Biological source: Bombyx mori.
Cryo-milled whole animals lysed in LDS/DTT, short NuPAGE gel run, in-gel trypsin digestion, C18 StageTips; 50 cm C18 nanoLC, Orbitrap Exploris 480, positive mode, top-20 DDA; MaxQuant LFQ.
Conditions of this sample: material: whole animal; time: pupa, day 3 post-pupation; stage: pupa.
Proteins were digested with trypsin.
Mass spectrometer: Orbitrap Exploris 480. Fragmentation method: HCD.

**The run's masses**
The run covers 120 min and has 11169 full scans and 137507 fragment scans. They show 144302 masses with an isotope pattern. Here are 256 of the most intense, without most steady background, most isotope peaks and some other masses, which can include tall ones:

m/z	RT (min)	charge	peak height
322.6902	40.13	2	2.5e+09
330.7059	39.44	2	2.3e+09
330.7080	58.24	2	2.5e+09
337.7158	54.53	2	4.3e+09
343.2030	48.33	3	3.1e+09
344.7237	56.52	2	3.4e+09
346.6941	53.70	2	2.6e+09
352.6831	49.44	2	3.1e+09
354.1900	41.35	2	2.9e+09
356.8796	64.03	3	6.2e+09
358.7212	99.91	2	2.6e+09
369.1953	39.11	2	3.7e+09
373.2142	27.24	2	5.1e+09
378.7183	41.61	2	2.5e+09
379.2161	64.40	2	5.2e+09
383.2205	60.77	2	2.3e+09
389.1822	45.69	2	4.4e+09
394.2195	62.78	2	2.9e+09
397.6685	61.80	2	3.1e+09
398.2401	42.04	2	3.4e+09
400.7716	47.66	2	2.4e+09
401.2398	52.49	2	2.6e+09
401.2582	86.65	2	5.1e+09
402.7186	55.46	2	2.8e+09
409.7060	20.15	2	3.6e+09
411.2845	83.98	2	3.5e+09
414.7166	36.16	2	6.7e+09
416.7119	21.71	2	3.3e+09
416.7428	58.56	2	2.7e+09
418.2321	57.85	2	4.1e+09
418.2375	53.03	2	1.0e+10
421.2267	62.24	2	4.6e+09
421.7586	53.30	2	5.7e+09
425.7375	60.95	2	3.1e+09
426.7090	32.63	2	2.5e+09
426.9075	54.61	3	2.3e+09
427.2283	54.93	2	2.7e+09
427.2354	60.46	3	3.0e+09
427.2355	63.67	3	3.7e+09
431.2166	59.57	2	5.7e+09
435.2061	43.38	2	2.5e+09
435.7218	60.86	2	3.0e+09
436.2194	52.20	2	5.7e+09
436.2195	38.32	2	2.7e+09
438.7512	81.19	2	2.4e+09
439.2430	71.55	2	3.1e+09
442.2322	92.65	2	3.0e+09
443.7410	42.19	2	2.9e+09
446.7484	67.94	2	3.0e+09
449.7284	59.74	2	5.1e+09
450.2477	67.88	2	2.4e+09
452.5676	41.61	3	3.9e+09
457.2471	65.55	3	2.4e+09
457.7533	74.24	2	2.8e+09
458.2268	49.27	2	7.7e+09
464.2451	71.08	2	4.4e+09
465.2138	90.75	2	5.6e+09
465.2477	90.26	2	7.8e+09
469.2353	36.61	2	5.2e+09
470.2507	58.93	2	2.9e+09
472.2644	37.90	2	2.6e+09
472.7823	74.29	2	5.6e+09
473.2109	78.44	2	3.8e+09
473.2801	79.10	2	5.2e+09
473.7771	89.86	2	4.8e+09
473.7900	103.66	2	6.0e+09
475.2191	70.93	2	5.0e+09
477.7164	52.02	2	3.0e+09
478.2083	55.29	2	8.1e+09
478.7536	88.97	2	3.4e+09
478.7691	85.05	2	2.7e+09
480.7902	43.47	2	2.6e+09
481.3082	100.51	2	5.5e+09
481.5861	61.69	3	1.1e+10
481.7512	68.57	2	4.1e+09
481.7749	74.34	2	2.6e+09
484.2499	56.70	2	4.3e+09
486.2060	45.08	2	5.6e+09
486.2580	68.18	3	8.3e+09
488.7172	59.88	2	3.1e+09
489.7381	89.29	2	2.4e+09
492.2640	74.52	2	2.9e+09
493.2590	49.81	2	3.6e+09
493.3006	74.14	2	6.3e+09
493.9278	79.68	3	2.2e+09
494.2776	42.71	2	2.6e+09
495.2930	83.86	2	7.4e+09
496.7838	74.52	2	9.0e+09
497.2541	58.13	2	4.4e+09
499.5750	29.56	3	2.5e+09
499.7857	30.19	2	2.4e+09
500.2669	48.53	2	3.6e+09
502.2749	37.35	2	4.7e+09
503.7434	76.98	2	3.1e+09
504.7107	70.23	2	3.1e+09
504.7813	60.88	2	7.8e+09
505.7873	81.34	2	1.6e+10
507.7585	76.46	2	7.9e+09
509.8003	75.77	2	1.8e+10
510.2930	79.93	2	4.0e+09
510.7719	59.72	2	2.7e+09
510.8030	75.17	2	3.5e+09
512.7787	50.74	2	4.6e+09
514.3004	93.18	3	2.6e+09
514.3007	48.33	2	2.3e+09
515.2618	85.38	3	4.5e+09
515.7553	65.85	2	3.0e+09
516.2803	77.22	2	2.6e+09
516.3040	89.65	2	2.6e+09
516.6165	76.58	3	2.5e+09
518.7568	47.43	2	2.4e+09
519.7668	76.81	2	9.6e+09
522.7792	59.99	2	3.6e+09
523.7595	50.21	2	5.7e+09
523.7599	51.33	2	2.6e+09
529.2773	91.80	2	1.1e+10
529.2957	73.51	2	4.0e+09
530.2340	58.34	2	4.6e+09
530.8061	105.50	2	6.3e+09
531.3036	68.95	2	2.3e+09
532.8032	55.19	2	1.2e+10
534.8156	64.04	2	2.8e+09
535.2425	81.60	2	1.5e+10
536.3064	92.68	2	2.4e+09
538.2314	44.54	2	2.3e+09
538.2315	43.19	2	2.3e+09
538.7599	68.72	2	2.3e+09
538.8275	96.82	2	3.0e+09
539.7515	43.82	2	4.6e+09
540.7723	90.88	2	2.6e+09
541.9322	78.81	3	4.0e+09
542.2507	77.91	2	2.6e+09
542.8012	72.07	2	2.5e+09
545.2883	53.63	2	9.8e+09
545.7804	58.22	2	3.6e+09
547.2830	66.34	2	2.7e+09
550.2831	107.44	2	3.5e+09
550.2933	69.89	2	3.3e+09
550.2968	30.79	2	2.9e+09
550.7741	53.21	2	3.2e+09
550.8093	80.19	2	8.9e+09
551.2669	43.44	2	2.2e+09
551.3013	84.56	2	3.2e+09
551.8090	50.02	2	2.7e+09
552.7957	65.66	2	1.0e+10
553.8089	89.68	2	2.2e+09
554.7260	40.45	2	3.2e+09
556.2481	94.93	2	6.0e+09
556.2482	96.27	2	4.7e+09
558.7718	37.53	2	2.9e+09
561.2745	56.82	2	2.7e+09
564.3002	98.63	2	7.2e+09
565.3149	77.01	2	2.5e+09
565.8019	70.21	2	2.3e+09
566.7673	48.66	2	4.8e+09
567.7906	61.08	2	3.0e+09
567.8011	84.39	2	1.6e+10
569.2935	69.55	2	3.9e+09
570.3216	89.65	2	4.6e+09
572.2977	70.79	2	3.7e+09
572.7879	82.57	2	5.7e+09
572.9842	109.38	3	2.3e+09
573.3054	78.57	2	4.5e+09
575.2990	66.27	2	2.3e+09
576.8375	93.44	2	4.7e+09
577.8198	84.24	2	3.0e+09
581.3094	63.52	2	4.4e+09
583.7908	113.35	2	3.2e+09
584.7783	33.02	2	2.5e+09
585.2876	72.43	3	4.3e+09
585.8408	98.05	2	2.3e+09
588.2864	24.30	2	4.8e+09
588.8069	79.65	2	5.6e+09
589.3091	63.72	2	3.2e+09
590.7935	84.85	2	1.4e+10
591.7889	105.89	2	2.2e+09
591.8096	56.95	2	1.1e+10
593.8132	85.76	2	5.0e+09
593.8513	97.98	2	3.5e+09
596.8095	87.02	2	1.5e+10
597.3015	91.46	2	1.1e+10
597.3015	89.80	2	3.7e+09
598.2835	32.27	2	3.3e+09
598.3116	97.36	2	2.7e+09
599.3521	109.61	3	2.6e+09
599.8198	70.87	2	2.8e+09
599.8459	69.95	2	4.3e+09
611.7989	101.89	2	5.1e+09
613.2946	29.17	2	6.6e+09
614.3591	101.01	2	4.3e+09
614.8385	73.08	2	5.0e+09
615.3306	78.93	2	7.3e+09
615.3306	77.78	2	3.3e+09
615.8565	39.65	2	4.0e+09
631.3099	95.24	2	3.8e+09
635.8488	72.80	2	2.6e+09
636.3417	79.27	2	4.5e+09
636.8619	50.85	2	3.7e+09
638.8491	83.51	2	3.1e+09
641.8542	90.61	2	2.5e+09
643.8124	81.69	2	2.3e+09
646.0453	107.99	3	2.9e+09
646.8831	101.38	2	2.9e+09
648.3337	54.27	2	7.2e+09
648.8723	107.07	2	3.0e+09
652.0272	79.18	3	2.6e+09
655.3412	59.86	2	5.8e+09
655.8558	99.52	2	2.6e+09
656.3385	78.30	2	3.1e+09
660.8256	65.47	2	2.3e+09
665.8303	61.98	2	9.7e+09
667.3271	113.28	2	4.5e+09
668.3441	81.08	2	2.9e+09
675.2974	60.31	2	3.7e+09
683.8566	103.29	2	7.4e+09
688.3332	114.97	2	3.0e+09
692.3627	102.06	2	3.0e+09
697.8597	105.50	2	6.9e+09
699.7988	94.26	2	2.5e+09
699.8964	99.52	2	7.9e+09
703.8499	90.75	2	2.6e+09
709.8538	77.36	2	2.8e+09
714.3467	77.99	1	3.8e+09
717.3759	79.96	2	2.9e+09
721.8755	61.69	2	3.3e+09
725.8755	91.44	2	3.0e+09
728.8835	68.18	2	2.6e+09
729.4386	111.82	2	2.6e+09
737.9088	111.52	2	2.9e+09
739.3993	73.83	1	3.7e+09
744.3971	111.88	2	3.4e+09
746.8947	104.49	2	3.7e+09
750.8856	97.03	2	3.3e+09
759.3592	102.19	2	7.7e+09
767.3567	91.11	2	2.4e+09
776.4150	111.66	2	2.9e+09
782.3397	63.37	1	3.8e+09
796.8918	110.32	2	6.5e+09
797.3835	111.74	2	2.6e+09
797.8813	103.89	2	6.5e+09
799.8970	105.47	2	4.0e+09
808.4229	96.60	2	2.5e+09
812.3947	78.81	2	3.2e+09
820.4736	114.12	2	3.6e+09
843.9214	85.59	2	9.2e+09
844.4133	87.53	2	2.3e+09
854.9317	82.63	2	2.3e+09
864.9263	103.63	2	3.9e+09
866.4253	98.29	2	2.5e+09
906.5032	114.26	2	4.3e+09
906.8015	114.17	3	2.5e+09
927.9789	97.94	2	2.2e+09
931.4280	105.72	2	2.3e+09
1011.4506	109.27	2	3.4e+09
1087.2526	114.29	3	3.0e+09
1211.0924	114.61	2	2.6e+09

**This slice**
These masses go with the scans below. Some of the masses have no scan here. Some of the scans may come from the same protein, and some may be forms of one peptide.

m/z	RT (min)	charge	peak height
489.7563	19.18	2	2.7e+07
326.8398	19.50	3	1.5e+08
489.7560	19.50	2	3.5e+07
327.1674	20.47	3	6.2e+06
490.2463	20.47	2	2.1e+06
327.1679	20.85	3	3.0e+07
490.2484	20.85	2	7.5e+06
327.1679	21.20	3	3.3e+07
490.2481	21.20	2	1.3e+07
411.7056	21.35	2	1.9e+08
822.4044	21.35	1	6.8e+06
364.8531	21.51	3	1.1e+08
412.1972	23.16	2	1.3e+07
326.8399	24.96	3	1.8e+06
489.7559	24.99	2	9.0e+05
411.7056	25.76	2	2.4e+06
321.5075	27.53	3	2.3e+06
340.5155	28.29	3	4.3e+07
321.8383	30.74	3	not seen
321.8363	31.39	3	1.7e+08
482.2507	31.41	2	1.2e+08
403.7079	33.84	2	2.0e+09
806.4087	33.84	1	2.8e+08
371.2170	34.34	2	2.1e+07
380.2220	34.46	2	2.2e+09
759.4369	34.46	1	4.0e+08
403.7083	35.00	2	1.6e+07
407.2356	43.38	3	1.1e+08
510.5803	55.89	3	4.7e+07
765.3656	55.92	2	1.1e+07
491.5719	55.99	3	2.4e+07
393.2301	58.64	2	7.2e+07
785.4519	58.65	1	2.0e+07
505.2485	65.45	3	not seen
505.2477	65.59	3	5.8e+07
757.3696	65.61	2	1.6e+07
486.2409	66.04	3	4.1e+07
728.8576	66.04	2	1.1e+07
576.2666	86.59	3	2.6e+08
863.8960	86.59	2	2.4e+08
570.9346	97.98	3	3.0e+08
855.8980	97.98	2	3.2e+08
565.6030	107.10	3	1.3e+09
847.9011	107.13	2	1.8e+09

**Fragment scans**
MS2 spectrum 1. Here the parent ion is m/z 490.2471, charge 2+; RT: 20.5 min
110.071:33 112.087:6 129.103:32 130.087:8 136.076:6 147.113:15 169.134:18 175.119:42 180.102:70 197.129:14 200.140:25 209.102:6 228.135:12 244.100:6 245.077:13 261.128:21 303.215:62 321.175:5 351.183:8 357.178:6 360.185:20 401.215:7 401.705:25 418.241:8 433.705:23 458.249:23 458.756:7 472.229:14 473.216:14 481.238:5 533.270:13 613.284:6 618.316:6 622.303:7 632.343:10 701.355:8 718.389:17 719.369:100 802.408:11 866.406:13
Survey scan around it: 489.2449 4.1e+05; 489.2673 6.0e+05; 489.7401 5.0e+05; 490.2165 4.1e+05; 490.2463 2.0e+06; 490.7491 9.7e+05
Peak annotations: 175.119 = y(1); 303.215 = y(2); 418.241 = y(3); 533.270 = y(4); 632.343 = y(5); 719.369 = y(6); 360.185 = y(6)++; 866.406 = y(7); 433.705 = y(7)++; 261.128 = b(2); 401.215 = y(3)-NH3; 701.355 = y(6)-H2O; 351.183 = y(6)-H2O++; 802.408 = y(7)-CH4SO; 401.705 = y(7)-CH4SO++; 197.129 = b(2)-CH4SO; 613.284 = b(6)-CH4SO; 458.249 = precursor-CH4SO++; 112.087 = R-NH3 immonium
Assignment: LM(ox)SVN(deam)DKR (near certain, 99%)
From: Sex-specific storage-protein 1 (SP1, P09179)

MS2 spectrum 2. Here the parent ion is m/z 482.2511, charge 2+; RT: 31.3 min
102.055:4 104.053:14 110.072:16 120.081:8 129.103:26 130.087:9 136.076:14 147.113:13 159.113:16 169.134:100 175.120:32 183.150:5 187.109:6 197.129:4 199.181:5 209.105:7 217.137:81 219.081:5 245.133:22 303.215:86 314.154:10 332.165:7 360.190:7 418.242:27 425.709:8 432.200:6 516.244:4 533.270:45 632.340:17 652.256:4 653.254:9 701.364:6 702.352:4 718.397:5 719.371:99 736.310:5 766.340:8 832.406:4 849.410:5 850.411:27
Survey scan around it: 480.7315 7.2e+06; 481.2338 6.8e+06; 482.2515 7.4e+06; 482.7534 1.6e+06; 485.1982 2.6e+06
Against scan 1, the neutral mass is about 15.99 Da lighter. The peaks in common include that scan's y(1), y(2), y(3), y(4), y(5), y(6) and y(6)++. Moved by the same mass, divided by the ion's charge: scan 1's b(2) to 245.133, y(7) to 850.411, y(7)++ to 425.709.
Peak annotations: 175.120 = y(1); 303.215 = y(2); 418.242 = y(3); 533.270 = y(4); 632.340 = y(5); 719.371 = y(6); 360.190 = y(6)++; 850.411 = y(7); 425.709 = y(7)++; 245.133 = b(2); 332.165 = b(3); 516.244 = y(4)-NH3; 701.364 = y(6)-H2O; 832.406 = y(7)-H2O; 314.154 = b(3)-H2O; 217.137 = a(2); 159.113 = int. SV-CO; 187.109 = int. SV; 219.081 = int. MS; 104.053 = M immonium
Assignment: LMSVN(deam)DKR (near certain, 99%)
From: Sex-specific storage-protein 1 (SP1, P09179)

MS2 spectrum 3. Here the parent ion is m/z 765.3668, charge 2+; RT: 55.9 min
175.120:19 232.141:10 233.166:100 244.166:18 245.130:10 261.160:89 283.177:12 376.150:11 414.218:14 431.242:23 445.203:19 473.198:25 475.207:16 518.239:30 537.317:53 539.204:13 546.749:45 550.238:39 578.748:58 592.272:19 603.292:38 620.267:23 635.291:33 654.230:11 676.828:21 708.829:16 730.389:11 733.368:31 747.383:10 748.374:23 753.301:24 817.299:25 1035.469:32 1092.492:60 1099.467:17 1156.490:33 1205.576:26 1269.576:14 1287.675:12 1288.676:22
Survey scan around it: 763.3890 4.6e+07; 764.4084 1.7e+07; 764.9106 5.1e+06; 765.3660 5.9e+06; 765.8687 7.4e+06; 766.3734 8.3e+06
Peak annotations: 175.120 = y(1); 232.141 = y(2); 539.204 = y(4); 654.230 = y(5); 817.299 = y(6); 1099.467 = y(8); 550.238 = y(8)++; 1156.490 = y(9); 578.748 = y(9)++; 1269.576 = y(10); 635.291 = y(10)++; 708.829 = y(11)++; 261.160 = b(2); 475.207 = y(4)-CH4SO; 753.301 = y(6)-CH4SO; 1035.469 = y(8)-CH4SO; 518.239 = y(8)-CH4SO++; 1092.492 = y(9)-CH4SO; 546.749 = y(9)-CH4SO++; 1205.576 = y(10)-CH4SO; 603.292 = y(10)-CH4SO++; 676.828 = y(11)-CH4SO++; 233.166 = a(2); 733.368 = precursor-CH4SO++; 283.177 = int. PK(cam)
Assignment: IFLGPK(cam)YDC(cam)M(ox)GR (likely, 70%)
From: Sex-specific storage-protein 1 (SP1, P09179), if the peptide is right

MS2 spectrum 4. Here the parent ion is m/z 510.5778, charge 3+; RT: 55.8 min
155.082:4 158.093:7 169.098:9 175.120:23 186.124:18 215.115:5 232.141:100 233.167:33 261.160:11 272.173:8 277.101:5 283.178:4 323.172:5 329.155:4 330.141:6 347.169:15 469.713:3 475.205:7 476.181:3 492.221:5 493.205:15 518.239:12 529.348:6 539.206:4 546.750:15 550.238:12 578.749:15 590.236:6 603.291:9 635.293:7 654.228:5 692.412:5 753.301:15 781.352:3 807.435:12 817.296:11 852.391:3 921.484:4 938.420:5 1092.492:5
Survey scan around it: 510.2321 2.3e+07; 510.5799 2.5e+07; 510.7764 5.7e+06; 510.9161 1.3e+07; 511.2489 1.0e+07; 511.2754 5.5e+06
Peak annotations: 175.120 = y(1); 232.141 = y(2); 539.206 = y(4); 817.296 = y(6); 550.238 = y(8)++; 578.749 = y(9)++; 635.293 = y(10)++; 261.160 = b(2); 158.093 = y(1)-NH3; 215.115 = y(2)-NH3; 590.236 = y(5)-CH4SO; 753.301 = y(6)-CH4SO; 938.420 = y(7)-CH4SO; 518.239 = y(8)-CH4SO++; 1092.492 = y(9)-CH4SO; 546.750 = y(9)-CH4SO++; 603.291 = y(10)-CH4SO++; 233.167 = a(2); 155.082 = int. GP; 283.178 = int. PK(cam)
Assignment: IFLGPK(cam)YDC(cam)M(ox)GR (likely, 75%)
From: Sex-specific storage-protein 1 (SP1, P09179), if the peptide is right

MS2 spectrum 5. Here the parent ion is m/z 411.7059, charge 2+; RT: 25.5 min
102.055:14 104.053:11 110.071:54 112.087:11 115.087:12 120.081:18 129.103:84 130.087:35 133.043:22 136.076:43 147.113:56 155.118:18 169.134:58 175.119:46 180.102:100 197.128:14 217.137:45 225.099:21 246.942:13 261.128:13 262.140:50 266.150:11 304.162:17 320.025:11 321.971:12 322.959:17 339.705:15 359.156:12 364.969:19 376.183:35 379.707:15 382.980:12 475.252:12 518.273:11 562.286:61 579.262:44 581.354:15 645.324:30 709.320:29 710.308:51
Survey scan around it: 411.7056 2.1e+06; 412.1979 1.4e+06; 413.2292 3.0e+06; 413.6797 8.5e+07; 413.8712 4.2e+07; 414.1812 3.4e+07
Relative to scan 1, this peptide measures about 157.08 Da lighter. Recurring here: scan 1's b(2). Moved by the same mass: scan 1's y(4) to 376.183 (y(3) here), y(5) to 475.252 (y(4) here), y(6) to 562.286 (y(5) here), y(7) to 709.320 (y(6) here).
Peak annotations: 147.113 = y(1); 262.140 = y(2); 376.183 = y(3); 475.252 = y(4); 562.286 = y(5); 709.320 = y(6); 261.128 = b(2); 129.103 = y(1)-H2O; 130.087 = y(1)-NH3; 359.156 = y(3)-NH3; 645.324 = y(6)-CH4SO; 197.128 = b(2)-CH4SO; 379.707 = precursor-CH4SO++; 104.053 = M immonium
Assignment: LM(ox)SVNDK (near certain, 99%)
From: Sex-specific storage-protein 1 (SP1, P09179)

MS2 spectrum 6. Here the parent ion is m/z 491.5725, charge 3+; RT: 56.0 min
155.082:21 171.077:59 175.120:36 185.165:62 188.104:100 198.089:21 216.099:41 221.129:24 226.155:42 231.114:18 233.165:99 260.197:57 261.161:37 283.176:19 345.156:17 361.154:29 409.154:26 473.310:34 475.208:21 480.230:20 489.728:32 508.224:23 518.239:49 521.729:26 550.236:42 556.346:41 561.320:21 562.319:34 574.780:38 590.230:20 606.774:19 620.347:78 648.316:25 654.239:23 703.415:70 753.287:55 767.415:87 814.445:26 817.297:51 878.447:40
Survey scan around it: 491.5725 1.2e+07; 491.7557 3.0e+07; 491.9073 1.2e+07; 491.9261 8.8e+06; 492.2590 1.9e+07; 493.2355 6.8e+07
Peak annotations: 175.120 = y(1); 654.239 = y(5); 817.297 = y(6); 409.154 = y(6)++; 521.729 = y(8)++; 550.236 = y(9)++; 606.774 = y(10)++; 261.161 = b(2); 475.208 = y(4)-CH4SO; 489.728 = y(8)-CH4SO++; 518.239 = y(9)-CH4SO++; 574.780 = y(10)-CH4SO++; 233.165 = a(2); 283.176 = int. GPK
Assignment: IFLGPKYDC(cam)M(ox)GR (near certain, 99%)
From: Sex-specific storage-protein 1 (SP1, P09179)

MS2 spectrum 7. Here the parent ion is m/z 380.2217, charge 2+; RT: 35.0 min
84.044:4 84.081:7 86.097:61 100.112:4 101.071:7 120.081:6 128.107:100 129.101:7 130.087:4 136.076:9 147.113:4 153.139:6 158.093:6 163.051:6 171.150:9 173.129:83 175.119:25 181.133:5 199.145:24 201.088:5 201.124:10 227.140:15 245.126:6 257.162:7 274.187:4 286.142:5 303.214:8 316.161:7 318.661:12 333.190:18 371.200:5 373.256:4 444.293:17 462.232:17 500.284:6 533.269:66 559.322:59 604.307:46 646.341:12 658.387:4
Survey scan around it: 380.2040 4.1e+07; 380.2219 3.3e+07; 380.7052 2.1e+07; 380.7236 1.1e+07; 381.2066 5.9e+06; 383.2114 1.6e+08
Peak annotations: 175.119 = y(1); 274.187 = y(2); 373.256 = y(3); 444.293 = y(4); 559.322 = y(5); 658.387 = y(6); 201.124 = b(2); 158.093 = y(1)-NH3; 257.162 = y(2)-NH3; 173.129 = a(2); 286.142 = int. VDA
Assignment: TVDAVVR (near certain, 99%)
From: Sex-specific storage-protein 1 (SP1, P09179)

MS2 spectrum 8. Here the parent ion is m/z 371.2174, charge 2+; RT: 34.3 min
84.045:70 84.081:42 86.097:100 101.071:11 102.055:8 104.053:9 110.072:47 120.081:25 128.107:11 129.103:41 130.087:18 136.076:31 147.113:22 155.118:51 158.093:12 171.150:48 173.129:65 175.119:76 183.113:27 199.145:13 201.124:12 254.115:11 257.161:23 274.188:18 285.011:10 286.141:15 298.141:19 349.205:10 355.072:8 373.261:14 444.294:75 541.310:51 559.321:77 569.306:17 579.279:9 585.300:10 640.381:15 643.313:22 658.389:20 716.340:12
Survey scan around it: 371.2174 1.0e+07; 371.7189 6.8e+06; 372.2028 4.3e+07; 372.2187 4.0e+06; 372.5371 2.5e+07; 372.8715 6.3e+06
Relative to scan 7, the neutral mass is about 18.01 Da lighter. The peaks in common include scan 7's y(1), y(2), y(3), y(4), y(5) and y(6). Moved by the same mass: that scan's b(2) to 183.113.
Peak annotations: 175.119 = y(1); 274.188 = y(2); 373.261 = y(3); 444.294 = y(4); 559.321 = y(5); 658.389 = y(6); 183.113 = b(2); 298.141 = b(3); 158.093 = y(1)-NH3; 257.161 = y(2)-NH3; 541.310 = y(5)-H2O; 640.381 = y(6)-H2O; 155.118 = a(2); 171.150 = int. VV-CO; 199.145 = int. VV; 286.141 = int. VDA
Assignment: T(-h2o)VDAVVR (toss-up, 50%) or TVD(-h2o)AVVR (long shot, 35%)
These differ only in where the modification sits.
From: Sex-specific storage-protein 1 (SP1, P09179)

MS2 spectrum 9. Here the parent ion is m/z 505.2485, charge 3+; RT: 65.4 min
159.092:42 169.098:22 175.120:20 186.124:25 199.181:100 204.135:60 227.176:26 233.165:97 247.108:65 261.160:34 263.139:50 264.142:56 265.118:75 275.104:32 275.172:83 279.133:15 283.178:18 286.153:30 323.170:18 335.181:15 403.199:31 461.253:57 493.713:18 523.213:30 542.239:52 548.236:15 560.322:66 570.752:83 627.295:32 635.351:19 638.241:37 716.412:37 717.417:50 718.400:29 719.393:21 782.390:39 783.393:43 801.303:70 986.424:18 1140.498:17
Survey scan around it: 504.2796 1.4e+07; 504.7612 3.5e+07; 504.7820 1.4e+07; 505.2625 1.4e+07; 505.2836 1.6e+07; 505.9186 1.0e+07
Relative to scan 6, this peptide measures about 41.03 Da heavier. The peaks in common include that scan's b(2) and y(1). Shifted by that mass, divided by the ion's charge: scan 6's y(8)++ to 542.239, y(9)++ to 570.752, y(10)++ to 627.295.
Peak annotations: 175.120 = y(1); 523.213 = y(4); 638.241 = y(5); 801.303 = y(6); 986.424 = y(7); 493.713 = y(7)++; 542.239 = y(8)++; 1140.498 = y(9); 570.752 = y(9)++; 627.295 = y(10)++; 261.160 = b(2); 233.165 = a(2)
Assignment: IFLGPK(cam)YDC(cam)MGR (very likely, 90%)
From: Sex-specific storage-protein 1 (SP1, P09179)

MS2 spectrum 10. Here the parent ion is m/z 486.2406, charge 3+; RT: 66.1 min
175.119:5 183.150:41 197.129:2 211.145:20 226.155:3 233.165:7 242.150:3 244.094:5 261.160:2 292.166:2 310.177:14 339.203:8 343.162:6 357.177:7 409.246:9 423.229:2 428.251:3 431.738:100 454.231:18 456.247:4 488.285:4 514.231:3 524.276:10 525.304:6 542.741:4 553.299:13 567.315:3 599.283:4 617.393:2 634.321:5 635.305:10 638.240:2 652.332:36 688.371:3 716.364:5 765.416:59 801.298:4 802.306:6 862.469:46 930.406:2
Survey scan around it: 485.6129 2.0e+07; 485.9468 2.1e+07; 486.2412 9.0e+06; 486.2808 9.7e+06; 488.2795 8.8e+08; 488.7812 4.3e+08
Relative to scan 9, the neutral mass is about 57.02 Da lighter. The peaks in common include scan 9's b(2), y(1), y(5) and y(6).
Peak annotations: 175.119 = y(1); 638.240 = y(5); 801.298 = y(6); 261.160 = b(2); 233.165 = a(2)
Assignment: IFLGPKYDC(cam)MGR (very likely, 90%)
From: Sex-specific storage-protein 1 (SP1, P09179)

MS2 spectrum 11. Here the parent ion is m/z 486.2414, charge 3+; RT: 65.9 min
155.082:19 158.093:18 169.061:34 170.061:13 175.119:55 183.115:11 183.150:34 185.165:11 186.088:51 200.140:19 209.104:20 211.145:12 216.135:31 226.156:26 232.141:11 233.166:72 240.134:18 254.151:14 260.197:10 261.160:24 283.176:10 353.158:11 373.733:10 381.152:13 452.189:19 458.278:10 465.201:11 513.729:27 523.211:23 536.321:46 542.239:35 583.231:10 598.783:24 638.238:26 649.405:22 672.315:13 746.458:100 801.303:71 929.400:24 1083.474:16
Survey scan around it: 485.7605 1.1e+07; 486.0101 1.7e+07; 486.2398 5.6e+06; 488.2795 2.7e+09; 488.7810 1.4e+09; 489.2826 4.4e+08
The same precursor as scan 10 and at about the same time. Shared peaks include that scan's b(2), y(1), y(5) and y(6).
Peak annotations: 175.119 = y(1); 232.141 = y(2); 523.211 = y(4); 638.238 = y(5); 801.303 = y(6); 929.400 = y(7); 465.201 = y(7)++; 513.729 = y(8)++; 1083.474 = y(9); 542.239 = y(9)++; 598.783 = y(10)++; 672.315 = y(11)++; 261.160 = b(2); 158.093 = y(1)-NH3; 233.166 = a(2); 155.082 = int. GP; 226.156 = int. PK; 283.176 = int. GPK
Assignment: IFLGPKYDC(cam)MGR (near certain, 99%)
From: Sex-specific storage-protein 1 (SP1, P09179)

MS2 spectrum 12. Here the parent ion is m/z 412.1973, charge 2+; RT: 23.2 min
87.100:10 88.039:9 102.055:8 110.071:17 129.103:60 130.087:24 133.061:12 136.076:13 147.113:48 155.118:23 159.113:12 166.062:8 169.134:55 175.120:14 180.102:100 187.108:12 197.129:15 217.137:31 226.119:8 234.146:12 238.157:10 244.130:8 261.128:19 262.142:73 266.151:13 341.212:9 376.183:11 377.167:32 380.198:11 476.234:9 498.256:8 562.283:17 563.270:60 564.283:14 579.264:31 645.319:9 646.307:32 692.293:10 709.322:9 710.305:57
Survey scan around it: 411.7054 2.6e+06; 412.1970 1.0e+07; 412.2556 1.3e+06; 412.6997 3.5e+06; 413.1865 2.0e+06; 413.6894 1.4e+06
Against scan 5, this peptide measures about 0.98 Da heavier. Shared peaks include that scan's b(2), y(1) and y(2). Shifted by that mass: scan 5's y(3) to 377.167, y(4) to 476.234, y(5) to 563.270, y(6) to 710.305.
Peak annotations: 147.113 = y(1); 262.142 = y(2); 377.167 = y(3); 476.234 = y(4); 563.270 = y(5); 710.305 = y(6); 261.128 = b(2); 129.103 = y(1)-H2O; 130.087 = y(1)-NH3; 244.130 = y(2)-H2O; 646.307 = y(6)-CH4SO; 692.293 = y(6)-H2O; 197.129 = b(2)-CH4SO; 498.256 = b(5)-CH4SO; 380.198 = precursor-CH4SO++; 88.039 = D immonium
Assignment: LM(ox)SVN(deam)DK (near certain, 99%)
From: Sex-specific storage-protein 1 (SP1, P09179)

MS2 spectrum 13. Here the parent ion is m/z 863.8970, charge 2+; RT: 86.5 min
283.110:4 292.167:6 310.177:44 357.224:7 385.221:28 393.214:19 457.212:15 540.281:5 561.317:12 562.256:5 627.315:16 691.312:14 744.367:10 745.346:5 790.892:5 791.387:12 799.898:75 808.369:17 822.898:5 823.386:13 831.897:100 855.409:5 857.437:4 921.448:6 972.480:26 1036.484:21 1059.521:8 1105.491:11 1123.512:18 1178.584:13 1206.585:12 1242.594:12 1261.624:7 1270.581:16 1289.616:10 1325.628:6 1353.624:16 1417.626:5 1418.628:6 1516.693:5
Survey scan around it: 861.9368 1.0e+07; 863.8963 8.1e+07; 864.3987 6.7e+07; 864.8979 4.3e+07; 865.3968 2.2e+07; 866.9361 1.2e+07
Peak annotations: 310.177 = y(2); 457.212 = y(3); 691.312 = y(5); 385.221 = b(3); 808.369 = b(6); 921.448 = b(7); 1036.484 = b(8); 1123.512 = b(9); 562.256 = b(9)++; 1270.581 = b(10); 1417.626 = b(11); 292.167 = y(2)-H2O; 393.214 = y(3)-CH4SO; 540.281 = y(4)-CH4SO; 627.315 = y(5)-CH4SO; 744.367 = b(6)-CH4SO; 972.480 = b(8)-CH4SO; 1105.491 = b(9)-H2O; 1206.585 = b(10)-CH4SO; 1353.624 = b(11)-CH4SO; 357.224 = a(3); 1242.594 = a(10); 831.897 = precursor-CH4SO++; 1418.628 = b(11) 13C
Assignment: RLDM(ox)FELDSFM(ox)YK (near certain, 99%)
From: Sex-specific storage-protein 1 (SP1, P09179)

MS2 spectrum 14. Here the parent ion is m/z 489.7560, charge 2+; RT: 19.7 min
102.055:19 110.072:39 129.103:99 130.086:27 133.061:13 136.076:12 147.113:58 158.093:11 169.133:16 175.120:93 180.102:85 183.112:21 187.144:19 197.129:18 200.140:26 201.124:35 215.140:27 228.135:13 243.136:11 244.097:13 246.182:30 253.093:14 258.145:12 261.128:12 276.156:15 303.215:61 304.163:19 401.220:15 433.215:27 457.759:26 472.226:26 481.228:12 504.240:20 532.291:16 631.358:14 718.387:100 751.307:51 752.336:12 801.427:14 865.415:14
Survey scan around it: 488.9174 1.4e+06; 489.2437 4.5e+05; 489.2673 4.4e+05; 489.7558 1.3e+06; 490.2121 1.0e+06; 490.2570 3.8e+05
Compared with scan 1, the neutral mass is about 0.98 Da lighter. The peaks in common include scan 1's b(2), y(1) and y(2). Moved by the same mass, divided by the ion's charge: scan 1's y(4) to 532.291, y(5) to 631.358, y(6) to 718.387, y(7) to 865.415, y(7)++ to 433.215.
Peak annotations: 175.120 = y(1); 303.215 = y(2); 532.291 = y(4); 631.358 = y(5); 718.387 = y(6); 865.415 = y(7); 433.215 = y(7)++; 261.128 = b(2); 158.093 = y(1)-NH3; 401.220 = y(3)-NH3; 801.427 = y(7)-CH4SO; 197.129 = b(2)-CH4SO; 457.759 = precursor-CH4SO++
Assignment: LM(ox)SVNDKR (near certain, 99%)
From: Sex-specific storage-protein 1 (SP1, P09179)

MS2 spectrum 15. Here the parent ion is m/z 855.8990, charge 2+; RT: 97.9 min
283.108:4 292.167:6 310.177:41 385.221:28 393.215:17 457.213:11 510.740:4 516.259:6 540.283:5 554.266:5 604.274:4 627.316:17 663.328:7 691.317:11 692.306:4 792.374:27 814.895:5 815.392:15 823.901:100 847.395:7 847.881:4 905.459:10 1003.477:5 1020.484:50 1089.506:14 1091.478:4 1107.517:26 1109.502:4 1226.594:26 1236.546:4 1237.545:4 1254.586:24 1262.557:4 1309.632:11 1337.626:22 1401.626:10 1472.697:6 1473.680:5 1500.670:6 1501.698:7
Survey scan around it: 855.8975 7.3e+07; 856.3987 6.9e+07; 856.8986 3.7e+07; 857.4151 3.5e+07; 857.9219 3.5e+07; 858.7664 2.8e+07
Relative to scan 13, the neutral mass is about 16.00 Da lighter. Recurring here: that scan's b(3), y(2), y(3) and y(5). Shifted by that mass, divided by the ion's charge: that scan's b(6) to 792.374, b(7) to 905.459, b(8) to 1020.484, b(9) to 1107.517, b(9)++ to 554.266.
Peak annotations: 310.177 = y(2); 457.213 = y(3); 691.317 = y(5); 385.221 = b(3); 516.259 = b(4); 663.328 = b(5); 792.374 = b(6); 905.459 = b(7); 1020.484 = b(8); 510.740 = b(8)++; 1107.517 = b(9); 554.266 = b(9)++; 1254.586 = b(10); 1401.626 = b(11); 292.167 = y(2)-H2O; 393.215 = y(3)-CH4SO; 540.283 = y(4)-CH4SO; 627.316 = y(5)-CH4SO; 1089.506 = b(9)-H2O; 1337.626 = b(11)-CH4SO; 692.306 = b(11)-H2O++; 1226.594 = a(10); 823.901 = precursor-CH4SO++; 847.395 = precursor-NH3++
Assignment: RLDMFELDSFM(ox)YK (near certain, 99%)
From: Sex-specific storage-protein 1 (SP1, P09179)

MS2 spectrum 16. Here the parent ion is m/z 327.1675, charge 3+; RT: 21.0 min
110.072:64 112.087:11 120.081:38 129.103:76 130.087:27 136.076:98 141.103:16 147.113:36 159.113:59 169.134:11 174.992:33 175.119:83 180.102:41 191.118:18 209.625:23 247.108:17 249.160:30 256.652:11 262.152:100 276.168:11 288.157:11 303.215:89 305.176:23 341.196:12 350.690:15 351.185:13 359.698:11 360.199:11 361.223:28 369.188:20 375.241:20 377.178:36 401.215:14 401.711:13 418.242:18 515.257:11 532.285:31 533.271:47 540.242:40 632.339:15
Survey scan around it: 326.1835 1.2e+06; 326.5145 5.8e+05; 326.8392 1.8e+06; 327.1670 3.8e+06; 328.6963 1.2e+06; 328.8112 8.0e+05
The same neutral mass as scan 1, at another charge and at about the same time. Recurring here: scan 1's y(1), y(2), y(3), y(4) and y(5).
Peak annotations: 175.119 = y(1); 303.215 = y(2); 418.242 = y(3); 209.625 = y(3)++; 533.271 = y(4); 632.339 = y(5); 401.215 = y(3)-NH3; 515.257 = y(4)-H2O; 351.185 = y(6)-H2O++; 112.087 = R-NH3 immonium
Assignment: LM(ox)SVN(deam)DKR (near certain, 98%)
From: Sex-specific storage-protein 1 (SP1, P09179)

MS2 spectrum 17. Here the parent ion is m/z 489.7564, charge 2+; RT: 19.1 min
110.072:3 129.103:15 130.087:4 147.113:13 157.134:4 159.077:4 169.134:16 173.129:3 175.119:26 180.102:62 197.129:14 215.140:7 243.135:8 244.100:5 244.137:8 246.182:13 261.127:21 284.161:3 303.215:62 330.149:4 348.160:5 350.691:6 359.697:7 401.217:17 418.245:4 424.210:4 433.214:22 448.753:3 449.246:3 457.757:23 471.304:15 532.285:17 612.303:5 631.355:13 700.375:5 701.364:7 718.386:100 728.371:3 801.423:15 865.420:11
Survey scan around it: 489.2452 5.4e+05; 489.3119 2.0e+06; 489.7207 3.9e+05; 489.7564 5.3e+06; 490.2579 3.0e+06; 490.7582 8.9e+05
Same precursor as scan 14. Recurring here: that scan's b(2), y(1), y(2), y(4), y(5), y(6), y(7) and y(7)++.
Peak annotations: 175.119 = y(1); 303.215 = y(2); 418.245 = y(3); 532.285 = y(4); 631.355 = y(5); 718.386 = y(6); 359.697 = y(6)++; 865.420 = y(7); 433.214 = y(7)++; 261.127 = b(2); 348.160 = b(3); 401.217 = y(3)-NH3; 700.375 = y(6)-H2O; 701.364 = y(6)-NH3; 350.691 = y(6)-H2O++; 801.423 = y(7)-CH4SO; 424.210 = y(7)-H2O++; 197.129 = b(2)-CH4SO; 284.161 = b(3)-CH4SO; 330.149 = b(3)-H2O; 612.303 = b(6)-CH4SO; 457.757 = precursor-CH4SO++
Assignment: LM(ox)SVNDKR (near certain, 99%)
From: Sex-specific storage-protein 1 (SP1, P09179)

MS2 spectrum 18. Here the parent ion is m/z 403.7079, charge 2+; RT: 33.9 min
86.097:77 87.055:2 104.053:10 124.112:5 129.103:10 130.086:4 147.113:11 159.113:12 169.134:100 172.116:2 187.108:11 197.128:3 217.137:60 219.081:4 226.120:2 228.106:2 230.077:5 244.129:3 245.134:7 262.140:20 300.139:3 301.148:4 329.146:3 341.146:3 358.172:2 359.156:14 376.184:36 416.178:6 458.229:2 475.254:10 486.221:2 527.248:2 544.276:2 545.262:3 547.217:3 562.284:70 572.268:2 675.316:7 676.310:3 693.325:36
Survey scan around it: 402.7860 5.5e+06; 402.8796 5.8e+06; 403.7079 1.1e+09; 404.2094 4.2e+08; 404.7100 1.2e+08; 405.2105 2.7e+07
Against scan 5, the neutral mass is about 16.00 Da lighter. The peaks in common include that scan's y(1), y(2), y(3), y(4) and y(5). Moved by the same mass: that scan's b(2) to 245.134, y(6) to 693.325.
Peak annotations: 147.113 = y(1); 262.140 = y(2); 376.184 = y(3); 475.254 = y(4); 562.284 = y(5); 693.325 = y(6); 245.134 = b(2); 129.103 = y(1)-H2O; 130.086 = y(1)-NH3; 244.129 = y(2)-H2O; 358.172 = y(3)-H2O; 359.156 = y(3)-NH3; 458.229 = y(4)-NH3; 544.276 = y(5)-H2O; 545.262 = y(5)-NH3; 675.316 = y(6)-H2O; 217.137 = a(2); 159.113 = int. SV-CO; 187.108 = int. SV; 219.081 = int. MS; 230.077 = int. ND; 329.146 = int. VND; 416.178 = int. SVND; 86.097 = L/I immonium; 87.055 = N immonium; 104.053 = M immonium
Assignment: LMSVNDK (near certain, 99%)
From: Sex-specific storage-protein 1 (SP1, P09179)

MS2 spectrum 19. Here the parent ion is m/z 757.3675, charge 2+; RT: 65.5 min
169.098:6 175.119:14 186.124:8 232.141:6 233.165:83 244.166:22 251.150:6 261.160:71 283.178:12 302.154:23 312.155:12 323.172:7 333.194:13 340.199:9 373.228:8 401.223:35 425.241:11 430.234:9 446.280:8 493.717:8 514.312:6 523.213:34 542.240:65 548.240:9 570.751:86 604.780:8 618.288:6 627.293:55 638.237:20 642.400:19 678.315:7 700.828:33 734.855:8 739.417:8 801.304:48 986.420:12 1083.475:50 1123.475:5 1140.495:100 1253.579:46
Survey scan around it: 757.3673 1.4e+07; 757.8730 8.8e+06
The same neutral mass as scan 9, at another charge and at about the same time. Recurring here: scan 9's y(5), y(6), y(7), y(7)++, y(8)++, y(9), y(9)++ and y(10)++.
Peak annotations: 175.119 = y(1); 232.141 = y(2); 523.213 = y(4); 638.237 = y(5); 801.304 = y(6); 986.420 = y(7); 493.717 = y(7)++; 1083.475 = y(8); 542.240 = y(8)++; 1140.495 = y(9); 570.751 = y(9)++; 1253.579 = y(10); 627.293 = y(10)++; 700.828 = y(11)++; 261.160 = b(2); 1123.475 = y(9)-NH3; 618.288 = y(10)-H2O++; 233.165 = a(2); 283.178 = int. PK(cam); 340.199 = int. GPK(cam)
Assignment: IFLGPK(cam)YDC(cam)MGR (very likely, 90%)
From: Sex-specific storage-protein 1 (SP1, P09179)

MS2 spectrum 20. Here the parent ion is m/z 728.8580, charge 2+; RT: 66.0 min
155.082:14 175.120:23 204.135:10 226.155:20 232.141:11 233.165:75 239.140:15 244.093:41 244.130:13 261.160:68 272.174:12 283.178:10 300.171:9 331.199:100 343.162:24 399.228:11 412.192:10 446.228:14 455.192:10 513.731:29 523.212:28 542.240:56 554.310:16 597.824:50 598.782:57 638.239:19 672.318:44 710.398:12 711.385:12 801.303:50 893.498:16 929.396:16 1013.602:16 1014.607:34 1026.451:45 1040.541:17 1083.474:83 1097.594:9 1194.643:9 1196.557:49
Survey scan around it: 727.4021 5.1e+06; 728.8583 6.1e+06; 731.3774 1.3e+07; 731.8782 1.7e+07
The same neutral mass as scan 11, in a different charge state and at about the same time. The peaks in common include scan 11's y(5), y(6), y(7), y(8)++, y(9), y(9)++, y(10)++ and y(11)++.
Peak annotations: 175.120 = y(1); 232.141 = y(2); 523.212 = y(4); 638.239 = y(5); 801.303 = y(6); 929.396 = y(7); 1026.451 = y(8); 513.731 = y(8)++; 1083.474 = y(9); 542.240 = y(9)++; 1196.557 = y(10); 598.782 = y(10)++; 672.318 = y(11)++; 261.160 = b(2); 233.165 = a(2); 155.082 = int. GP; 226.155 = int. PK; 283.178 = int. GPK
Assignment: IFLGPKYDC(cam)MGR (near certain, 99%)
From: Sex-specific storage-protein 1 (SP1, P09179)

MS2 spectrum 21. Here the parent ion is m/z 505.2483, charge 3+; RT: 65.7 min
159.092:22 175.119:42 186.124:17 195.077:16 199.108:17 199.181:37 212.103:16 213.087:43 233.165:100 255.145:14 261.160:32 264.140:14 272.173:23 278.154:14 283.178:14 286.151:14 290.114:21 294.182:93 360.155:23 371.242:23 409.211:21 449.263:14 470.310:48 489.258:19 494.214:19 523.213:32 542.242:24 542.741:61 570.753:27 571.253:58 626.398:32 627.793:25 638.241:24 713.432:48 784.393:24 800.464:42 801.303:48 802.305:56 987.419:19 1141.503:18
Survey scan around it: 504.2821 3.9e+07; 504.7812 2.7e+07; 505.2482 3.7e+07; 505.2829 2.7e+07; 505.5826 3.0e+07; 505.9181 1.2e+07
Same precursor as scan 9 and at about the same time. Shared peaks include scan 9's b(2), y(1), y(4), y(5), y(6), y(8)++ and y(9)++.
Peak annotations: 175.119 = y(1); 523.213 = y(4); 638.241 = y(5); 801.303 = y(6); 542.242 = y(8)++; 570.753 = y(9)++; 261.160 = b(2); 713.432 = b(6); 233.165 = a(2)
Assignment: IFLGPK(cam)YDC(cam)MGR (likely, 70%)
From: Sex-specific storage-protein 1 (SP1, P09179), if the peptide is right

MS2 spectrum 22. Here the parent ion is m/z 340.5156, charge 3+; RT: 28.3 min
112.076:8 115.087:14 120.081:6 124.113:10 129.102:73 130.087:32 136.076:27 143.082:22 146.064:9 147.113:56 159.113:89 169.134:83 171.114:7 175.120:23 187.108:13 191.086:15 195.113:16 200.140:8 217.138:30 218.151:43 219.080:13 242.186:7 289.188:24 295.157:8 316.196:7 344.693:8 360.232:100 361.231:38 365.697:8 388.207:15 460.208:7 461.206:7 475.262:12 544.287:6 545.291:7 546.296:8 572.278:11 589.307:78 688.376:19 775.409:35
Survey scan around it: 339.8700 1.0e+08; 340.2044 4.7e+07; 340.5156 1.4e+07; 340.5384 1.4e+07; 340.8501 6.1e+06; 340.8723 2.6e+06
Relative to scan 2, the neutral mass is about 56.04 Da heavier. Shared peaks include that scan's y(1). Moved by the same mass, divided by the ion's charge: that scan's y(4) to 589.307, y(5) to 688.376, y(6) to 775.409, y(6)++ to 388.207.
Peak annotations: 175.120 = y(1); 360.232 = y(2); 475.262 = y(3); 589.307 = y(4); 295.157 = y(4)++; 688.376 = y(5); 344.693 = y(5)++; 775.409 = y(6); 388.207 = y(6)++; 572.278 = y(4)-NH3; 217.138 = a(2)
Assignment: LMSVNDK(cam)R (likely, 75%)
From: Sex-specific storage-protein 1 (SP1, P09179), if the peptide is right

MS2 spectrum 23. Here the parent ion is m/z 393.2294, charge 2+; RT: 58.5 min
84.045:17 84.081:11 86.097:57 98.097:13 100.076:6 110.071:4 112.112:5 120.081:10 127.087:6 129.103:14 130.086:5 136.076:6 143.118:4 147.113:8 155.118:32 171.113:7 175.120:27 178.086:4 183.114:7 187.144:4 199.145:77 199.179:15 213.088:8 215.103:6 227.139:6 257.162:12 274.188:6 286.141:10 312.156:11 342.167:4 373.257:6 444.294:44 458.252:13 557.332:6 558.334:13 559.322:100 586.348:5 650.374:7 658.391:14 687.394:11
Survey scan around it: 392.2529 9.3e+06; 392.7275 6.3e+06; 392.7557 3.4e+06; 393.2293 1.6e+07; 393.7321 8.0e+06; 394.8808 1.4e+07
Relative to scan 7, the neutral mass is about 26.02 Da heavier. The peaks in common include scan 7's y(1), y(2), y(3), y(4), y(5) and y(6). Moved by the same mass: that scan's b(2) to 227.139.
Peak annotations: 175.120 = y(1); 274.188 = y(2); 373.257 = y(3); 444.294 = y(4); 559.322 = y(5); 658.391 = y(6); 227.139 = b(2); 342.167 = b(3); 257.162 = y(2)-NH3; 100.076 = a(1); 199.145 = a(2); 143.118 = int. AV-CO; 171.113 = int. AV; 215.103 = int. VD; 286.141 = int. VDA
Assignment: (+26)-TVDAVVR (very likely, 85%)
From: Sex-specific storage-protein 1 (SP1, P09179)

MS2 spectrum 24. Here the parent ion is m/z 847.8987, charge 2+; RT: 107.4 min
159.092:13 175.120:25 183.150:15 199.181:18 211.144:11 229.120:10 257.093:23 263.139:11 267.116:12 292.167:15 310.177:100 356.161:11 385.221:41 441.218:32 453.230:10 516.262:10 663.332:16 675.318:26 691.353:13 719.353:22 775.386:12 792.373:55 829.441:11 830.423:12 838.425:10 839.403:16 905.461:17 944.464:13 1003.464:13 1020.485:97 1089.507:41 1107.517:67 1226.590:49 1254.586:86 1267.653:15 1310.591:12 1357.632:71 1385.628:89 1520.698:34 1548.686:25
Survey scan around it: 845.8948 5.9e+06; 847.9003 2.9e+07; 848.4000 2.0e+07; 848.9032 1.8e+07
Against scan 15, this peptide measures about 16.00 Da lighter. Recurring here: that scan's b(4), b(5), b(6), b(7), b(8), b(9), b(10) and y(2). Shifted by that mass: scan 15's b(11) to 1385.628, y(3) to 441.218, y(5) to 675.318.
Peak annotations: 310.177 = y(2); 441.218 = y(3); 675.318 = y(5); 1310.591 = y(10); 385.221 = b(3); 516.262 = b(4); 663.332 = b(5); 792.373 = b(6); 905.461 = b(7); 453.230 = b(7)++; 1020.485 = b(8); 1107.517 = b(9); 1254.586 = b(10); 1385.628 = b(11); 1548.686 = b(12); 292.167 = y(2)-H2O; 1520.698 = y(12)-H2O; 1003.464 = b(8)-NH3; 1089.507 = b(9)-H2O; 1226.590 = a(10); 1357.632 = a(11); 229.120 = int. LD
Assignment: RLDMFELDSFMYK (near certain, 99%)
From: Sex-specific storage-protein 1 (SP1, P09179)

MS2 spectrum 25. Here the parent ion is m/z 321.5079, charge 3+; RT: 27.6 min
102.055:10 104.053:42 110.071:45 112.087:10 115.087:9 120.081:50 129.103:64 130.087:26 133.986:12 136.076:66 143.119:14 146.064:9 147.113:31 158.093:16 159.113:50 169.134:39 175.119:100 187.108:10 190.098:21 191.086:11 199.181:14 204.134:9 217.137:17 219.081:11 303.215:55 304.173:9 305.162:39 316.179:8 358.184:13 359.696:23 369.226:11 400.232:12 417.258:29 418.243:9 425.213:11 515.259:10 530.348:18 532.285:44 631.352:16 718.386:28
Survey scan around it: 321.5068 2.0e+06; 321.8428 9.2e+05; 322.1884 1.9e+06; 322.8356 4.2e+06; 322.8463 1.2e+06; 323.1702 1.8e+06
Compared with scan 2, the neutral mass is about 0.99 Da lighter. Shared peaks include that scan's y(1), y(2) and y(3). Moved by the same mass, divided by the ion's charge: scan 2's y(4) to 532.285, y(5) to 631.352, y(6) to 718.386, y(6)++ to 359.696, y(7)++ to 425.213.
Peak annotations: 175.119 = y(1); 303.215 = y(2); 418.243 = y(3); 532.285 = y(4); 631.352 = y(5); 316.179 = y(5)++; 718.386 = y(6); 359.696 = y(6)++; 425.213 = y(7)++; 158.093 = y(1)-NH3; 400.232 = y(3)-H2O; 515.259 = y(4)-NH3; 217.137 = a(2); 304.173 = a(3); 104.053 = M immonium; 112.087 = R-NH3 immonium
Assignment: LMSVNDKR (near certain, 99%)
From: Sex-specific storage-protein 1 (SP1, P09179)

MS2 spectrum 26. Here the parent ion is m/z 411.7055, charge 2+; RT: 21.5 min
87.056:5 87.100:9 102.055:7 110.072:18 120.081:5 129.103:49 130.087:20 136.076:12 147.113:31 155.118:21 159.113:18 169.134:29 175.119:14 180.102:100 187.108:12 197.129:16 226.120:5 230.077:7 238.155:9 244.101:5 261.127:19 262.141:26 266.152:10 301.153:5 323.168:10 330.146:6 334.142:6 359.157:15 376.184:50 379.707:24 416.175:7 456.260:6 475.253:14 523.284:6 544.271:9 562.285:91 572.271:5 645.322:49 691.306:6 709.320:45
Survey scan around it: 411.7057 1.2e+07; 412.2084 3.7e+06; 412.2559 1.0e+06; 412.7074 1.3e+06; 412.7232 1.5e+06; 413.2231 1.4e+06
Same precursor as scan 5, but 4 min earlier. Recurring here: scan 5's b(2), y(1), y(2), y(3), y(4), y(5) and y(6).
Peak annotations: 147.113 = y(1); 262.141 = y(2); 376.184 = y(3); 475.253 = y(4); 562.285 = y(5); 709.320 = y(6); 261.127 = b(2); 129.103 = y(1)-H2O; 130.087 = y(1)-NH3; 359.157 = y(3)-NH3; 544.271 = y(5)-H2O; 645.322 = y(6)-CH4SO; 691.306 = y(6)-H2O; 197.129 = b(2)-CH4SO; 330.146 = b(3)-H2O; 379.707 = precursor-CH4SO++; 159.113 = int. SV-CO; 187.108 = int. SV; 230.077 = int. ND; 301.153 = int. SVN; 334.142 = int. M(ox)SV; 87.056 = N immonium
Assignment: LM(ox)SVNDK (near certain, 99%)
From: Sex-specific storage-protein 1 (SP1, P09179)

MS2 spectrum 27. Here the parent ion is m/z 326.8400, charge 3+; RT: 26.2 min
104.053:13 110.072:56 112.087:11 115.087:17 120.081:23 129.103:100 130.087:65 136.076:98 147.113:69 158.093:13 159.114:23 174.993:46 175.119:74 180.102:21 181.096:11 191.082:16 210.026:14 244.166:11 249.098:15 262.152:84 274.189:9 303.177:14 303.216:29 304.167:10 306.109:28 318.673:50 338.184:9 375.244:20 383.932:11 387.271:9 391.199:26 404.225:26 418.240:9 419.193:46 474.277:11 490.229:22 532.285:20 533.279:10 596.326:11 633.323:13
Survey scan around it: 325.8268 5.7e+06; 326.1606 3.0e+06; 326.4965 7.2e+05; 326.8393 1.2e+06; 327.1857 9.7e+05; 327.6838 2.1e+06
The same neutral mass as scan 17, in a different charge state, but 7 min later. The peaks in common include scan 17's y(1), y(2), y(3) and y(4).
Peak annotations: 175.119 = y(1); 303.216 = y(2); 418.240 = y(3); 532.285 = y(4); 158.093 = y(1)-NH3; 104.053 = M immonium; 112.087 = R-NH3 immonium
Assignment: LM(ox)SVNDKR (very likely, 90%)
From: Sex-specific storage-protein 1 (SP1, P09179)

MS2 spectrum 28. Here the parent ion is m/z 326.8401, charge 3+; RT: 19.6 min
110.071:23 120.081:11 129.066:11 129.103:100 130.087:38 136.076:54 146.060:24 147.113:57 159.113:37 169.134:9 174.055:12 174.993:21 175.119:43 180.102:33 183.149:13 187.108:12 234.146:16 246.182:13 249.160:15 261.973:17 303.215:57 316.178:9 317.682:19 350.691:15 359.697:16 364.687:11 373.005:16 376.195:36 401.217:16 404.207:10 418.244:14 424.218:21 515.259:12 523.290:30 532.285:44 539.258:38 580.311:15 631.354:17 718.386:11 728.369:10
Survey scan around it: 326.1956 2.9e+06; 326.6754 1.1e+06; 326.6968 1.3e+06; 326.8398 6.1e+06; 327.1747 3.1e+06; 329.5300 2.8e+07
The same neutral mass as scan 17, in a different charge state and at about the same time. The peaks in common include scan 17's y(1), y(2), y(3), y(4), y(5), y(6) and y(6)++.
Peak annotations: 175.119 = y(1); 303.215 = y(2); 418.244 = y(3); 532.285 = y(4); 631.354 = y(5); 316.178 = y(5)++; 718.386 = y(6); 359.697 = y(6)++; 401.217 = y(3)-NH3; 515.259 = y(4)-NH3; 350.691 = y(6)-H2O++
Assignment: LM(ox)SVNDKR (near certain, 99%)
From: Sex-specific storage-protein 1 (SP1, P09179)

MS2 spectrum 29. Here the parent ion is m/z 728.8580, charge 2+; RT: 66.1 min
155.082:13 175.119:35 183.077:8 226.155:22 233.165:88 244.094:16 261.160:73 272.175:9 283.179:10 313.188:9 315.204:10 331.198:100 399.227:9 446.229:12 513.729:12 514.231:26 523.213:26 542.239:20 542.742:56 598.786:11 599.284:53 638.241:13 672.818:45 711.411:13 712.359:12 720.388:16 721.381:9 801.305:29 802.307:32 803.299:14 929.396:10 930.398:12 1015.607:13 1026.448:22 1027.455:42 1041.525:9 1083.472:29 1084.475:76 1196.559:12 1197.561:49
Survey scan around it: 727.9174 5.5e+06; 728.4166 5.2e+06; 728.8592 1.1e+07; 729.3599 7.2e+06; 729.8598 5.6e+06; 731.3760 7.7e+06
The same precursor as scan 20 and at about the same time. The peaks in common include scan 20's y(6), y(7), y(8), y(8)++, y(9), y(9)++, y(10) and y(10)++.
Peak annotations: 175.119 = y(1); 523.213 = y(4); 638.241 = y(5); 801.305 = y(6); 929.396 = y(7); 1026.448 = y(8); 513.729 = y(8)++; 1083.472 = y(9); 542.239 = y(9)++; 1196.559 = y(10); 598.786 = y(10)++; 261.160 = b(2); 233.165 = a(2); 283.179 = int. GPK; 930.398 = y(7) 13C
Assignment: IFLGPKYDC(cam)MGR (near certain, 99%)
From: Sex-specific storage-protein 1 (SP1, P09179)

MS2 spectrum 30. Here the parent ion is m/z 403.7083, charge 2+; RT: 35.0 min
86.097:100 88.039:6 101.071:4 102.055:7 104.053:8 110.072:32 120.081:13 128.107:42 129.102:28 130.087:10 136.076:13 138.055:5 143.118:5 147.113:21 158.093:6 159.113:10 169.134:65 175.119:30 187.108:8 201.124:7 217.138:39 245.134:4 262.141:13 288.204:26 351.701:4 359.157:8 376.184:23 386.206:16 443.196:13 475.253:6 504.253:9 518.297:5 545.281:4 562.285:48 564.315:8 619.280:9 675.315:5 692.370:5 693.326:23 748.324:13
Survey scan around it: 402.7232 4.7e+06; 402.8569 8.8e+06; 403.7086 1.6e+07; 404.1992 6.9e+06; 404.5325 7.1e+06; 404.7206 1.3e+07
The same precursor as scan 18. The peaks in common include that scan's b(2), y(1), y(2), y(3), y(4), y(5) and y(6).
Peak annotations: 147.113 = y(1); 262.141 = y(2); 376.184 = y(3); 475.253 = y(4); 562.285 = y(5); 693.326 = y(6); 245.134 = b(2); 545.281 = b(5); 129.102 = y(1)-H2O; 130.087 = y(1)-NH3; 359.157 = y(3)-NH3; 675.315 = y(6)-H2O; 217.138 = a(2); 159.113 = int. SV-CO; 187.108 = int. SV; 86.097 = L/I immonium; 88.039 = D immonium; 104.053 = M immonium
Assignment: LMSVNDK (near certain, 99%)
From: Sex-specific storage-protein 1 (SP1, P09179)

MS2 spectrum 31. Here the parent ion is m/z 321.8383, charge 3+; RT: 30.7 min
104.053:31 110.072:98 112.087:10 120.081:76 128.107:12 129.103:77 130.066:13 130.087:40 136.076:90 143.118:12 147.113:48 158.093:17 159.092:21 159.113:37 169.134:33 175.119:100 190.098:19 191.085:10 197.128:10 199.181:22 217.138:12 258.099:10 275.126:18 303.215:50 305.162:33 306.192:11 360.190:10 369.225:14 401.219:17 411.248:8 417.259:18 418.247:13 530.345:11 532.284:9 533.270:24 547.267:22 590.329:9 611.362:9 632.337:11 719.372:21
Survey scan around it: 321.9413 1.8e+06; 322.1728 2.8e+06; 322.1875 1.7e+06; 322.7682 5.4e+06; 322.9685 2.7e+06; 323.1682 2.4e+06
The same neutral mass as scan 2, in a different charge state. Shared peaks include scan 2's y(1), y(2), y(3), y(4), y(5), y(6) and y(6)++.
Peak annotations: 175.119 = y(1); 303.215 = y(2); 418.247 = y(3); 533.270 = y(4); 632.337 = y(5); 719.372 = y(6); 360.190 = y(6)++; 158.093 = y(1)-NH3; 401.219 = y(3)-NH3; 217.138 = a(2); 104.053 = M immonium; 112.087 = R-NH3 immonium
Assignment: LMSVN(deam)DKR (very likely, 90%)
From: Sex-specific storage-protein 1 (SP1, P09179)

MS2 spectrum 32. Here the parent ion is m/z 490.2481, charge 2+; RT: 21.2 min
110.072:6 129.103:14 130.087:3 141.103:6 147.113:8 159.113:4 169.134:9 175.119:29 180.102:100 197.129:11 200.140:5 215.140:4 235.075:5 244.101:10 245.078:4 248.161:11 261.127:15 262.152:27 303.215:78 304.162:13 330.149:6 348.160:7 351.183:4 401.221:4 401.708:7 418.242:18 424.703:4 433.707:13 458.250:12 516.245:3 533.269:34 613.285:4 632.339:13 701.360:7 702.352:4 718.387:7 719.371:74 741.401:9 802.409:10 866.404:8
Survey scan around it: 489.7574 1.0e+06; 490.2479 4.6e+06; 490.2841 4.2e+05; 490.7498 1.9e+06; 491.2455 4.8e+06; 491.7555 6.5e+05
Same neutral mass as scan 16, in a different charge state and at about the same time. Shared peaks include scan 16's y(1), y(2), y(3), y(4) and y(5).
Peak annotations: 175.119 = y(1); 303.215 = y(2); 418.242 = y(3); 533.269 = y(4); 632.339 = y(5); 719.371 = y(6); 866.404 = y(7); 433.707 = y(7)++; 261.127 = b(2); 348.160 = b(3); 516.245 = y(4)-NH3; 701.360 = y(6)-H2O; 351.183 = y(6)-H2O++; 802.409 = y(7)-CH4SO; 401.708 = y(7)-CH4SO++; 424.703 = y(7)-H2O++; 197.129 = b(2)-CH4SO; 330.149 = b(3)-H2O; 613.285 = b(6)-CH4SO; 458.250 = precursor-CH4SO++; 235.075 = int. M(ox)S
Assignment: LM(ox)SVN(deam)DKR (near certain, 99%)
From: Sex-specific storage-protein 1 (SP1, P09179)

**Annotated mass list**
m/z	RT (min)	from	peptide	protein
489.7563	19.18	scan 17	LM(ox)SVNDKR	SP1
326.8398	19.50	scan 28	LM(ox)SVNDKR	SP1
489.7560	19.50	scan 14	LM(ox)SVNDKR	SP1
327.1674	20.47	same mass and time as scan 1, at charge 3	LM(ox)SVN(deam)DKR	SP1
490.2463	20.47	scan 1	LM(ox)SVN(deam)DKR	SP1
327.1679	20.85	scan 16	LM(ox)SVN(deam)DKR	SP1
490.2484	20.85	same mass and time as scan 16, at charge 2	LM(ox)SVN(deam)DKR	SP1
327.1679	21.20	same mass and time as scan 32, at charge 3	LM(ox)SVN(deam)DKR	SP1
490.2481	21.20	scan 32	LM(ox)SVN(deam)DKR	SP1
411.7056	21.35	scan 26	LM(ox)SVNDK	SP1
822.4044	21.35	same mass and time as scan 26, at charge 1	LM(ox)SVNDK	SP1
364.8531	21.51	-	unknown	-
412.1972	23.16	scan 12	LM(ox)SVN(deam)DK	SP1
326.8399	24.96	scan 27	LM(ox)SVNDKR	SP1
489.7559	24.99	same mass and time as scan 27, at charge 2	LM(ox)SVNDKR	SP1
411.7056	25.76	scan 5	LM(ox)SVNDK	SP1
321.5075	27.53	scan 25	LMSVNDKR	SP1
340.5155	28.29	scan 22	LMSVNDK(cam)R (uncertain)	SP1, if the peptide is right
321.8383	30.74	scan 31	LMSVN(deam)DKR	SP1
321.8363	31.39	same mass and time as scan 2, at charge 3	LMSVN(deam)DKR	SP1
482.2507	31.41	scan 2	LMSVN(deam)DKR	SP1
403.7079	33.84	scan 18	LMSVNDK	SP1
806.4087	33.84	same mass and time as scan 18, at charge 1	LMSVNDK	SP1
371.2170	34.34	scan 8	T(-h2o)VDAVVR (site uncertain)	SP1
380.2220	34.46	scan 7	TVDAVVR	SP1
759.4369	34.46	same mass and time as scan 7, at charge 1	TVDAVVR	SP1
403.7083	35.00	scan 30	LMSVNDK	SP1
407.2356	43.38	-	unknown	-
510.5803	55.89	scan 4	IFLGPK(cam)YDC(cam)M(ox)GR (uncertain)	SP1, if the peptide is right
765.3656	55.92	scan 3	IFLGPK(cam)YDC(cam)M(ox)GR (uncertain)	SP1, if the peptide is right
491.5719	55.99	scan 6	IFLGPKYDC(cam)M(ox)GR	SP1
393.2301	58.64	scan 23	(+26)-TVDAVVR	SP1
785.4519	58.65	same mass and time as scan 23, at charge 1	(+26)-TVDAVVR	SP1
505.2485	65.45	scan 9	IFLGPK(cam)YDC(cam)MGR	SP1
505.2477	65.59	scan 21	IFLGPK(cam)YDC(cam)MGR (uncertain)	SP1, if the peptide is right
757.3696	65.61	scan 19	IFLGPK(cam)YDC(cam)MGR	SP1
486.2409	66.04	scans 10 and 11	IFLGPKYDC(cam)MGR	SP1
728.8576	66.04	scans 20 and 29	IFLGPKYDC(cam)MGR	SP1
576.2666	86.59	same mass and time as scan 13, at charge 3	RLDM(ox)FELDSFM(ox)YK	SP1
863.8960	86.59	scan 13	RLDM(ox)FELDSFM(ox)YK	SP1
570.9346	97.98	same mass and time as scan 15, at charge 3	RLDMFELDSFM(ox)YK	SP1
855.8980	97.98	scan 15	RLDMFELDSFM(ox)YK	SP1
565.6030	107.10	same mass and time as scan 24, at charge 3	RLDMFELDSFMYK	SP1
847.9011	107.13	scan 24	RLDMFELDSFMYK	SP1

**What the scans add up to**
- Scans 1, 2, 5, 6, 7, 8, 9, 10, 11, 12, 13, 14, 15, 16, 17, 18, 19, 20, 23, 24, 25, 26, 27, 28, 29, 30, 31 and 32: 5 peptides of Sex-specific storage-protein 1 (SP1, P09179). These scans cover residues 524-562 of its 747 residues. Scans 3, 4, 21 and 22 may belong here too.